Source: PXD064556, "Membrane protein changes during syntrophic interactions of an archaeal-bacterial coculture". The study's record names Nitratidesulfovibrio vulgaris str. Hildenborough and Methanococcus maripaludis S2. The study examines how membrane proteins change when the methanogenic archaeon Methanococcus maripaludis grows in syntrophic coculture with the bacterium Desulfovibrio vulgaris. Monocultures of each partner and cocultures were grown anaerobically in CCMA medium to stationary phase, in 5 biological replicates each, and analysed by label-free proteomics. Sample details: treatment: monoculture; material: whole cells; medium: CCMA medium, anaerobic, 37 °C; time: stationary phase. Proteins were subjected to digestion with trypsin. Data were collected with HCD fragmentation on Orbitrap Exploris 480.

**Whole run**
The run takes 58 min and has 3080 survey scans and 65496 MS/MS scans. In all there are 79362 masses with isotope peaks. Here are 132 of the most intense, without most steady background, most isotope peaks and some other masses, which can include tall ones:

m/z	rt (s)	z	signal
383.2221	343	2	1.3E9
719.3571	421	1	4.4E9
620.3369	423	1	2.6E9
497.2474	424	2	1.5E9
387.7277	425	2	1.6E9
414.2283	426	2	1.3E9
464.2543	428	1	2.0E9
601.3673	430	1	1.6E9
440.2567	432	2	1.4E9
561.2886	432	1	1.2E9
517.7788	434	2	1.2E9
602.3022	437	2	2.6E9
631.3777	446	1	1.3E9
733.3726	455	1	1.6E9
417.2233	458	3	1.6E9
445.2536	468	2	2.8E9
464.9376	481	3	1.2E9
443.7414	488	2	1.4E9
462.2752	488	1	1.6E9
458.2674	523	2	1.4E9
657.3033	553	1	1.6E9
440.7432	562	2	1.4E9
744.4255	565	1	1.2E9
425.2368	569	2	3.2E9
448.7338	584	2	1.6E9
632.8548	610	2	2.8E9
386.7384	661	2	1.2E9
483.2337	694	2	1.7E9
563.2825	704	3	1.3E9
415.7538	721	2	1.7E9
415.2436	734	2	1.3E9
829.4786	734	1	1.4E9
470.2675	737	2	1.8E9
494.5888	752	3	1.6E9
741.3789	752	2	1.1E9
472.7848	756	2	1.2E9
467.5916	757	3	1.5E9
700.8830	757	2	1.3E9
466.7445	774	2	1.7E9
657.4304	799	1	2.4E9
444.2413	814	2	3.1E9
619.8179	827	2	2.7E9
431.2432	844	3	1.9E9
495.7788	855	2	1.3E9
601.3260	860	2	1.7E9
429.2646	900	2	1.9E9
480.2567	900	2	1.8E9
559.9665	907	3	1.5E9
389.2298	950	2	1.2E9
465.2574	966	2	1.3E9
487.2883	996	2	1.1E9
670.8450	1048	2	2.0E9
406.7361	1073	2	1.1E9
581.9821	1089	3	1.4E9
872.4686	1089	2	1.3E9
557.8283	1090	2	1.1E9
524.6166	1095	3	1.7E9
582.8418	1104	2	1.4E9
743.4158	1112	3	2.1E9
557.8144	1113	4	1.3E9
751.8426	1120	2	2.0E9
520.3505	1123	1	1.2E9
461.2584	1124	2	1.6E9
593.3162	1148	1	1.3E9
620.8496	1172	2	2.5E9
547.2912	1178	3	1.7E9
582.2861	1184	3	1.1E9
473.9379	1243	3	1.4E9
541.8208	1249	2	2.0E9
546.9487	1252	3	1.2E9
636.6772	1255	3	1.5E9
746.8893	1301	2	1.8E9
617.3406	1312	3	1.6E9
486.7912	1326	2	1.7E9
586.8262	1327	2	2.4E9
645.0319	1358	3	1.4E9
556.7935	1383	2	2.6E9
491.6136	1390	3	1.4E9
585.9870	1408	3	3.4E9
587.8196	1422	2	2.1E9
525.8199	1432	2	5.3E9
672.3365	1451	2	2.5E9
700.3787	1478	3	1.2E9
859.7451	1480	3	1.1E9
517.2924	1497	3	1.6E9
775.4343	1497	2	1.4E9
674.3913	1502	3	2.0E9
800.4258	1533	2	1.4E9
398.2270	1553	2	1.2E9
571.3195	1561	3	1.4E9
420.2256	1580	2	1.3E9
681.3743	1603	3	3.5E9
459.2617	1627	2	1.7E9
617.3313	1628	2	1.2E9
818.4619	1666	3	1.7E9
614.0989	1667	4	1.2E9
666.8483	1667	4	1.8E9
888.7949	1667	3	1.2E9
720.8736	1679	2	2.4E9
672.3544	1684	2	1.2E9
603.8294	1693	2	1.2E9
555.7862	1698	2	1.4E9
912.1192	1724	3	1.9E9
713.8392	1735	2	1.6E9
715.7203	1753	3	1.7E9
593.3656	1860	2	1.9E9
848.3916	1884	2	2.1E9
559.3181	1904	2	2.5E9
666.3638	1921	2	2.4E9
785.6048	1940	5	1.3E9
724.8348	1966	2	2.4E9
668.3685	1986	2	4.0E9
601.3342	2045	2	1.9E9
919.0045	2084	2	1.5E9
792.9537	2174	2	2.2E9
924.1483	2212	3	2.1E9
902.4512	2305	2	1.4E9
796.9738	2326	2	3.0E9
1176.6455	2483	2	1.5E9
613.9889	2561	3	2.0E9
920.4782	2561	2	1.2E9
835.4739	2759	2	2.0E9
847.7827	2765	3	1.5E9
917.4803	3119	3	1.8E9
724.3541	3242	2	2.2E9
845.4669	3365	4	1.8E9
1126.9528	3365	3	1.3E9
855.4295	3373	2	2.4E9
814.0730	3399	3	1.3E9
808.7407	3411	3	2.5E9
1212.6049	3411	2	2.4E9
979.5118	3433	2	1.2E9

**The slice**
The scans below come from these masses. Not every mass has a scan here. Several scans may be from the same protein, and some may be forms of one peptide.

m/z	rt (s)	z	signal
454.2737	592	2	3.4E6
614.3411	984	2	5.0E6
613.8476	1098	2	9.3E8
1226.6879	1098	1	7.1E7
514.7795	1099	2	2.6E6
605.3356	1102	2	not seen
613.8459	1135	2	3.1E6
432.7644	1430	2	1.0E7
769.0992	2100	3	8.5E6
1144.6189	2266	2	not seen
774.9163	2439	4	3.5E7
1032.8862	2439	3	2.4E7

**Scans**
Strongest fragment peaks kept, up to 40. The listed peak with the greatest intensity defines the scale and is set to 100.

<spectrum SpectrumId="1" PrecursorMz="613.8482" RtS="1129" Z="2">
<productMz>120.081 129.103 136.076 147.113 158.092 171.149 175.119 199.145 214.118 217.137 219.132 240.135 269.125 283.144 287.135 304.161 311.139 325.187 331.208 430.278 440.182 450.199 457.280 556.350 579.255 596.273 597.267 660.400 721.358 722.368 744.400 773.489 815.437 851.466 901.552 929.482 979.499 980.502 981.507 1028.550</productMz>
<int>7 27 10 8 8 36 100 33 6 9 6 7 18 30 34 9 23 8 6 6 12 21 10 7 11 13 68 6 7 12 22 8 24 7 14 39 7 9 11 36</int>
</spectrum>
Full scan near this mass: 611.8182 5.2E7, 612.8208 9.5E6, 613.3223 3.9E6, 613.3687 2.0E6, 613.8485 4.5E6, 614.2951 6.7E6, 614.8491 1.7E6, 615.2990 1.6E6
Proposed peptides:
1. VVVNAENAVVGR - 0.99
Source protein: Large ribosomal subunit protein uL13 (rpl13, Q6LXM6)
Ions assigned: 175.119 is y1; 331.208 is y3; 430.278 is y4; 744.400 is y7; 815.437 is y8; 929.482 is y9; 1028.550 is y10; 199.145 is b2; 158.092 is y1-NH3; 171.149 is a2; 214.118 is internal VN

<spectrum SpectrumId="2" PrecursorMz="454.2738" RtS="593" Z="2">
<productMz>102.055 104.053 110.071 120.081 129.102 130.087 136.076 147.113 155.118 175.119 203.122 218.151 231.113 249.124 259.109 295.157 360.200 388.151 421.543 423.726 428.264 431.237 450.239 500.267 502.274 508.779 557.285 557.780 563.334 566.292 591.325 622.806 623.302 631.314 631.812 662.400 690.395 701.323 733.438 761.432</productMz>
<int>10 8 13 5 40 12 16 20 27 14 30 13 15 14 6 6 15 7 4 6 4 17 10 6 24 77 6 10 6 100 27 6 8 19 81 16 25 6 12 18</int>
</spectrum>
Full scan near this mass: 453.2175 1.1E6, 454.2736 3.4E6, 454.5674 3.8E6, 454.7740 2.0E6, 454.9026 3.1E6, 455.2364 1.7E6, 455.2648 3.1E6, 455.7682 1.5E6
Proposed peptides:
1. RLASYVAK - 0.98
Source protein: Large ribosomal subunit protein uL13 (rpl13, Q6LXM6)
Ions assigned: 147.113 is y1; 218.151 is y2; 428.264 is b4; 591.325 is b5; 690.395 is b6; 761.432 is b7; 129.102 is y1-H2O; 130.087 is y1-NH3; 563.334 is a5; 662.400 is a6; 733.438 is a7; 136.076 is immonium Y

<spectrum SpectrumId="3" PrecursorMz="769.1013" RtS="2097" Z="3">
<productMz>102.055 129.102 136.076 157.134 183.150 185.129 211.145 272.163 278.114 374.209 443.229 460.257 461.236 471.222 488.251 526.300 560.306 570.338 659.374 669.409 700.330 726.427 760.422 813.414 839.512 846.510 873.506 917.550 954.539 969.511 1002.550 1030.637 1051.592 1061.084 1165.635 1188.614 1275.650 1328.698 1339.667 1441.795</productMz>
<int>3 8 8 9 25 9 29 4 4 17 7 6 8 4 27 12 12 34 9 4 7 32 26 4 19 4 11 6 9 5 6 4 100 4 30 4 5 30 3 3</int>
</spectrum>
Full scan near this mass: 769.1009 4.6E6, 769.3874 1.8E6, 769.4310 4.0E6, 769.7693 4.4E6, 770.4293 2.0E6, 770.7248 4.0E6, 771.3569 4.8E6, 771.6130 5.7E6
Proposed peptides:
1. LASYVAKLALSGEEITVVNAEK - 0.90
Source protein: Large ribosomal subunit protein uL13 (rpl13, Q6LXM6)
Ions assigned: 461.236 is y4; 560.306 is y5; 659.374 is y6; 760.422 is y7; 873.506 is y8; 1002.550 is y9; 1188.614 is y11; 1275.650 is y12; 1061.084 is y20++; 185.129 is b2; 272.163 is b3; 846.510 is b8; 917.550 is b9; 1030.637 is b10; 129.102 is y1-H2O; 443.229 is y4-H2O; 157.134 is a2; 102.055 is immonium E; 136.076 is immonium Y

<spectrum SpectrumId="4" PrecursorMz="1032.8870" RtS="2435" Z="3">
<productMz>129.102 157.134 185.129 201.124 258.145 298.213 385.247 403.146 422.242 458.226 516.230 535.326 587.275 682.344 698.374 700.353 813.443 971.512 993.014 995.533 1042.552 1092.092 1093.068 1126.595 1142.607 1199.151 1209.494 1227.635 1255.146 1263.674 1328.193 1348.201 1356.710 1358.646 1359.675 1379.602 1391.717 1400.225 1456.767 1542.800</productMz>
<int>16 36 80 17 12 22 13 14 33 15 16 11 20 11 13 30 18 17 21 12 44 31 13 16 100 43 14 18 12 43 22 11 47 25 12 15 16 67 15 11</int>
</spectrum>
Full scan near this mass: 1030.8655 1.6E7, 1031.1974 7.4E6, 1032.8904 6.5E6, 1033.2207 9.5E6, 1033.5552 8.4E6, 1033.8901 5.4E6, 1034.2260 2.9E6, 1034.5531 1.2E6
Proposed peptides:
1. LALSGEEITVVNAEKAIMTGNKEYIFQK - 0.99
Source protein: Large ribosomal subunit protein uL13 (rpl13, Q6LXM6)
Ions assigned: 422.242 is y3; 535.326 is y4; 1126.595 is y9; 1227.635 is y10; 1542.800 is y13; 993.014 is y17++; 1042.552 is y18++; 1092.092 is y19++; 1142.607 is y20++; 1199.151 is y21++; 1263.674 is y22++; 1328.193 is y23++; 1356.710 is y24++; 1400.225 is y25++; 1456.767 is y26++; 971.512 is y26+++; 185.129 is b2; 298.213 is b3; 385.247 is b4; 700.353 is b7; 813.443 is b8; 129.102 is y1-H2O; 258.145 is y2-NH3; 1255.146 is y22-NH3++; 1348.201 is y24-NH3++; 1391.717 is y25-NH3++; 682.344 is b7-H2O; 995.533 is b10-H2O; 157.134 is a2; 201.124 is internal LS; 403.146 is internal SGEE

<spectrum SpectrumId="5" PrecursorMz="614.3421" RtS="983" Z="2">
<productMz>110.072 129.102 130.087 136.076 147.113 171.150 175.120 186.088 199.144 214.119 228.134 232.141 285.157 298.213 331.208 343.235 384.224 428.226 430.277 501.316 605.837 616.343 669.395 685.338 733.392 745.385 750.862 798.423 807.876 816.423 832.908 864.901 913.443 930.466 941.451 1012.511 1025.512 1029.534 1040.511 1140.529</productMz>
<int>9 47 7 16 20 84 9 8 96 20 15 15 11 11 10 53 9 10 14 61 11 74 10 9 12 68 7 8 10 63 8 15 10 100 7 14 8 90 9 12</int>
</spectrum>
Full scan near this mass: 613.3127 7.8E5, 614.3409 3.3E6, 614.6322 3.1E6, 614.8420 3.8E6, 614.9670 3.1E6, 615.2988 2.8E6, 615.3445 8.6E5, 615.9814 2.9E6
Against scan 1, this peptide measures about 0.99 Da heavier. Recurring here: scan 1's b2, y1, y3 and y4. Moved by the same mass: that scan's y7 to 745.385, y8 to 816.423, y9 to 930.466, y10 to 1029.534.
Proposed peptides:
1. VVVNAEN(deam)AVVGR - 0.99
Source protein: Large ribosomal subunit protein uL13 (rpl13, Q6LXM6)
Ions assigned: 175.120 is y1; 232.141 is y2; 331.208 is y3; 430.277 is y4; 501.316 is y5; 616.343 is y6; 745.385 is y7; 816.423 is y8; 930.466 is y9; 1029.534 is y10; 199.144 is b2; 298.213 is b3; 913.443 is y9-NH3; 1012.511 is y10-NH3; 171.150 is a2; 186.088 is internal NA; 214.119 is internal VN; 285.157 is internal VNA; 384.224 is internal VVNA

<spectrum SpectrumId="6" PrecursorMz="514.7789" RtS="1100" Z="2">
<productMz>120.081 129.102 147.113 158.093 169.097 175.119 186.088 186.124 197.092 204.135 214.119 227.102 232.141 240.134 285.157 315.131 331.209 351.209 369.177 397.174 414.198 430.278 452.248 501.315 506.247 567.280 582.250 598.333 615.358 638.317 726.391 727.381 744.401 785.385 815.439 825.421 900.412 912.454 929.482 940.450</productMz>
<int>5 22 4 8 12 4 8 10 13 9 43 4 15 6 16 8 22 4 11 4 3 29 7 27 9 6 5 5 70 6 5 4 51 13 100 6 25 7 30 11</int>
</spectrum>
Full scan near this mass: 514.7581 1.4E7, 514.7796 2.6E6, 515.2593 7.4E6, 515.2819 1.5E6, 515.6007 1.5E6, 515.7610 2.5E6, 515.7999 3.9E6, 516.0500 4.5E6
Against scan 1, the neutral mass is about 198.14 Da lighter. The two peak together, so the shorter may have broken off the longer in the ion source. The peaks in common include that scan's y1, y3, y4, y7, y8 and y9.
Proposed peptides:
1. VNAENAVVGR - 0.99
Source protein: Large ribosomal subunit protein uL13 (rpl13, Q6LXM6)
Ions assigned: 175.119 is y1; 232.141 is y2; 331.209 is y3; 430.278 is y4; 501.315 is y5; 615.358 is y6; 744.401 is y7; 815.439 is y8; 929.482 is y9; 214.119 is b2; 285.157 is b3; 414.198 is b4; 158.093 is y1-NH3; 598.333 is y6-NH3; 726.391 is y7-H2O; 727.381 is y7-NH3; 912.454 is y9-NH3; 197.092 is b2-NH3; 397.174 is b4-NH3; 582.250 is b6-NH3; 186.124 is a2; 186.088 is internal NA; 315.131 is internal NAE

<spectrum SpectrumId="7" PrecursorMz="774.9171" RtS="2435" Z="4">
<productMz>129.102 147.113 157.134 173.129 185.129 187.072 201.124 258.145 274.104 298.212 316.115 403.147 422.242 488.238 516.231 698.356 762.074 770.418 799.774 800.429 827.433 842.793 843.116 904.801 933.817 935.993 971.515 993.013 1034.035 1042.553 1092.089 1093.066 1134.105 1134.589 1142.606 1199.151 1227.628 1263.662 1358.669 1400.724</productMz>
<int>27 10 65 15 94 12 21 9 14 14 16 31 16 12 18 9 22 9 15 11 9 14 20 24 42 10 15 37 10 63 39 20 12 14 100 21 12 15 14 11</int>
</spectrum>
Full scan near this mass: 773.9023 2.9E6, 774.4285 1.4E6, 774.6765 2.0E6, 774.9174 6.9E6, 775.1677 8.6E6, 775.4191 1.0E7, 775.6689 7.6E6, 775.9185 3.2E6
The same neutral mass as scan 4, at another charge and at about the same time. The peaks in common include scan 4's y10, y17++, y18++, y19++, y20++, y21++, y22++ and y26+++.
Proposed peptides:
1. LALSGEEITVVNAEKAIMTGNKEYIFQK - 0.99
Source protein: Large ribosomal subunit protein uL13 (rpl13, Q6LXM6)
Ions assigned: 147.113 is y1; 422.242 is y3; 827.433 is y6; 1227.628 is y10; 1358.669 is y11; 935.993 is y16++; 993.013 is y17++; 1042.553 is y18++; 1092.089 is y19++; 1142.606 is y20++; 762.074 is y20+++; 1199.151 is y21++; 799.774 is y21+++; 1263.662 is y22++; 842.793 is y22+++; 904.801 is y24+++; 933.817 is y25+++; 971.515 is y26+++; 185.129 is b2; 298.212 is b3; 800.429 is b23+++; 129.102 is y1-H2O; 258.145 is y2-NH3; 1034.035 is y18-NH3++; 1134.105 is y20-NH3++; 157.134 is a2; 770.418 is prec-H2O++++; 173.129 is internal LS-CO; 187.072 is internal GE; 201.124 is internal LS; 274.104 is internal SGE; 316.115 is internal GEE; 403.147 is internal SGEE

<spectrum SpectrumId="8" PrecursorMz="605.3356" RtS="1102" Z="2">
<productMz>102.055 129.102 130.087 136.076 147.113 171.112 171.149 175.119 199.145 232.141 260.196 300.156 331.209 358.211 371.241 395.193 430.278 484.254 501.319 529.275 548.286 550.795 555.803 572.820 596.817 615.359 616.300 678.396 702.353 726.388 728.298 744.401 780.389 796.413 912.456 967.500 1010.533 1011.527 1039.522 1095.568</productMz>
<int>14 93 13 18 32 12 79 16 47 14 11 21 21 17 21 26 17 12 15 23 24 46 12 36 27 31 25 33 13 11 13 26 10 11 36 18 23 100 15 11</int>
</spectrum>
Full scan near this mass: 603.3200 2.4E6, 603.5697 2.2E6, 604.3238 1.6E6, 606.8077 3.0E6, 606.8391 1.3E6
Against scan 1, this peptide measures about 17.03 Da lighter. The peaks in common include scan 1's b2, y1, y3, y4 and y7. Shifted by that mass: that scan's y9 to 912.456, y10 to 1011.527.
Proposed peptides:
1. VVVN(-nh3)AENAVVGR - 0.75
2. other - 0.25
Source protein: Large ribosomal subunit protein uL13 (rpl13, Q6LXM6), if the peptide is right
Ions assigned: 175.119 is y1; 232.141 is y2; 331.209 is y3; 430.278 is y4; 501.319 is y5; 615.359 is y6; 744.401 is y7; 912.456 is y9; 1011.527 is y10; 555.803 is y11++; 199.145 is b2; 780.389 is b8; 726.388 is y7-H2O; 171.149 is a2; 596.817 is prec-NH3++; 171.112 is internal AV; 102.055 is immonium E

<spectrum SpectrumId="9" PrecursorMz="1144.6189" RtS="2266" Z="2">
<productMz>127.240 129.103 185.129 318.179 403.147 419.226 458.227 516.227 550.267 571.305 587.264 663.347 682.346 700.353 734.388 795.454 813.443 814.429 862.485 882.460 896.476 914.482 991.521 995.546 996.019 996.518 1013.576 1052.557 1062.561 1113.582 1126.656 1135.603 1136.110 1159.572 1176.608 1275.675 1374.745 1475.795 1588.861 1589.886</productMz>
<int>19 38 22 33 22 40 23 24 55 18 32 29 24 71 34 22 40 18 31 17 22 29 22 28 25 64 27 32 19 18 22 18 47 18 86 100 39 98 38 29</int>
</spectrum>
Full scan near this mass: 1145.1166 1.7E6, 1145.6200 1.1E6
Against scan 4, the neutral mass is about 808.42 Da lighter. Recurring here: scan 4's b2, b7 and b8. Shifted by that mass, divided by the ion's charge: that scan's y9 to 318.179 (y3 here), y10 to 419.226 (y4 here), y13 to 734.388 (y7 here), y25++ to 996.019 (y19++ here), y26++ to 1052.557 (y20++ here).
Proposed peptides:
1. LALSGEEITVVNAEKAIMTGNK - 0.99
Source protein: Large ribosomal subunit protein uL13 (rpl13, Q6LXM6)
Ions assigned: 318.179 is y3; 419.226 is y4; 550.267 is y5; 663.347 is y6; 734.388 is y7; 862.485 is y8; 991.521 is y9; 1062.561 is y10; 1176.608 is y11; 1275.675 is y12; 1374.745 is y13; 1475.795 is y14; 1588.861 is y15; 996.019 is y19++; 1052.557 is y20++; 185.129 is b2; 571.305 is b6; 700.353 is b7; 813.443 is b8; 914.482 is b9; 129.103 is y1-H2O; 1159.572 is y11-NH3; 682.346 is b7-H2O; 896.476 is b9-H2O; 995.546 is b10-H2O; 1135.603 is prec-H2O++; 1136.110 is prec-NH3++; 403.147 is internal SGEE

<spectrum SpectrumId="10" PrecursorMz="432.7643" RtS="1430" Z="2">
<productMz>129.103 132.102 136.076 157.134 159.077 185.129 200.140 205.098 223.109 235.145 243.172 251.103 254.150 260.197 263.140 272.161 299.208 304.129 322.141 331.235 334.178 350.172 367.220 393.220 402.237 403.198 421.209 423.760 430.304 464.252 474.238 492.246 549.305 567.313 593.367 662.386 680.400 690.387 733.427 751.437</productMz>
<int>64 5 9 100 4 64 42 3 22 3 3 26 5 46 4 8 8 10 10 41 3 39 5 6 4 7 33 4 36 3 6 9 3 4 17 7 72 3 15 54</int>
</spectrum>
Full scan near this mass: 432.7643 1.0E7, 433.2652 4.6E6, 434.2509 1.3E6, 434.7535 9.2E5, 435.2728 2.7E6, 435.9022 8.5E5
Proposed peptides:
1. LASYVAKL - 0.99
Source protein: Large ribosomal subunit protein uL13 (rpl13, Q6LXM6)
Ions assigned: 132.102 is y1; 260.197 is y2; 331.235 is y3; 430.304 is y4; 593.367 is y5; 680.400 is y6; 751.437 is y7; 185.129 is b2; 272.161 is b3; 733.427 is b7; 367.220 is b7++; 243.172 is y2-NH3; 662.386 is y6-H2O; 254.150 is b3-H2O; 157.134 is a2; 423.760 is prec-H2O++; 159.077 is internal AS; 200.140 is internal AK; 223.109 is internal SY-CO; 235.145 is internal YV-CO; 251.103 is internal SY; 263.140 is internal YV; 299.208 is internal VAK; 304.129 is internal ASY-H2O; 322.141 is internal ASY; 334.178 is internal YVA; 350.172 is internal SYV; 421.209 is internal ASYV; 136.076 is immonium Y

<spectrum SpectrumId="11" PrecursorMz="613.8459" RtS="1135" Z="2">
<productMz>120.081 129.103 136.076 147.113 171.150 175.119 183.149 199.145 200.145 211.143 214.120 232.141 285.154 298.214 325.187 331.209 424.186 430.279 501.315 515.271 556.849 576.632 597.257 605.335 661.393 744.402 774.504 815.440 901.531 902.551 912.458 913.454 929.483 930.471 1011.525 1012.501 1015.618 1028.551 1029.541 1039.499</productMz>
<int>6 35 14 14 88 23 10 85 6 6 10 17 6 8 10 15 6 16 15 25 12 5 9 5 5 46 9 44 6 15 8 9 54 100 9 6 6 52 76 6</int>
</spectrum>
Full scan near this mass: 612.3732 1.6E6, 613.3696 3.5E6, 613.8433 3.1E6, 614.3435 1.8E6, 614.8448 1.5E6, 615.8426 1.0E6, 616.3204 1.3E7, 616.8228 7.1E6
The same precursor as scan 1 and at about the same time. Recurring here: that scan's b2, y1, y3, y4, y7, y8, y9 and y10.
Proposed peptides:
1. VVVNAENAVVGR - 0.99
Source protein: Large ribosomal subunit protein uL13 (rpl13, Q6LXM6)
Ions assigned: 175.119 is y1; 232.141 is y2; 331.209 is y3; 430.279 is y4; 501.315 is y5; 744.402 is y7; 815.440 is y8; 929.483 is y9; 1028.551 is y10; 199.145 is b2; 298.214 is b3; 912.458 is y9-NH3; 1011.525 is y10-NH3; 171.150 is a2; 605.335 is prec-NH3++; 214.120 is internal VN; 285.154 is internal VNA; 913.454 is y9-NH3 M+1

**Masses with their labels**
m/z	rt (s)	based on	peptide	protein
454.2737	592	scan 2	RLASYVAK	rpl13
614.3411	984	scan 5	VVVNAEN(deam)AVVGR	rpl13
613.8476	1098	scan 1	VVVNAENAVVGR	rpl13
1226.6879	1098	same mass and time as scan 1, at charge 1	VVVNAENAVVGR	rpl13
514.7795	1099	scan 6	VNAENAVVGR	rpl13
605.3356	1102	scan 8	VVVN(-nh3)AENAVVGR (uncertain)	rpl13, if the peptide is right
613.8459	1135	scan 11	VVVNAENAVVGR	rpl13
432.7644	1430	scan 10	LASYVAKL	rpl13
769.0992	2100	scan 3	LASYVAKLALSGEEITVVNAEK	rpl13
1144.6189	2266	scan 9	LALSGEEITVVNAEKAIMTGNK	rpl13
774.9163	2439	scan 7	LALSGEEITVVNAEKAIMTGNKEYIFQK	rpl13
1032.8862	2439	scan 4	LALSGEEITVVNAEKAIMTGNKEYIFQK	rpl13

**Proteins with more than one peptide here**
- Scans 1, 2, 3, 4, 5, 6, 7, 9, 10 and 11: 7 peptides of Large ribosomal subunit protein uL13 (rpl13, Q6LXM6). These scans cover residues 2-48 of its 137 residues. Scan 8 may belong here too.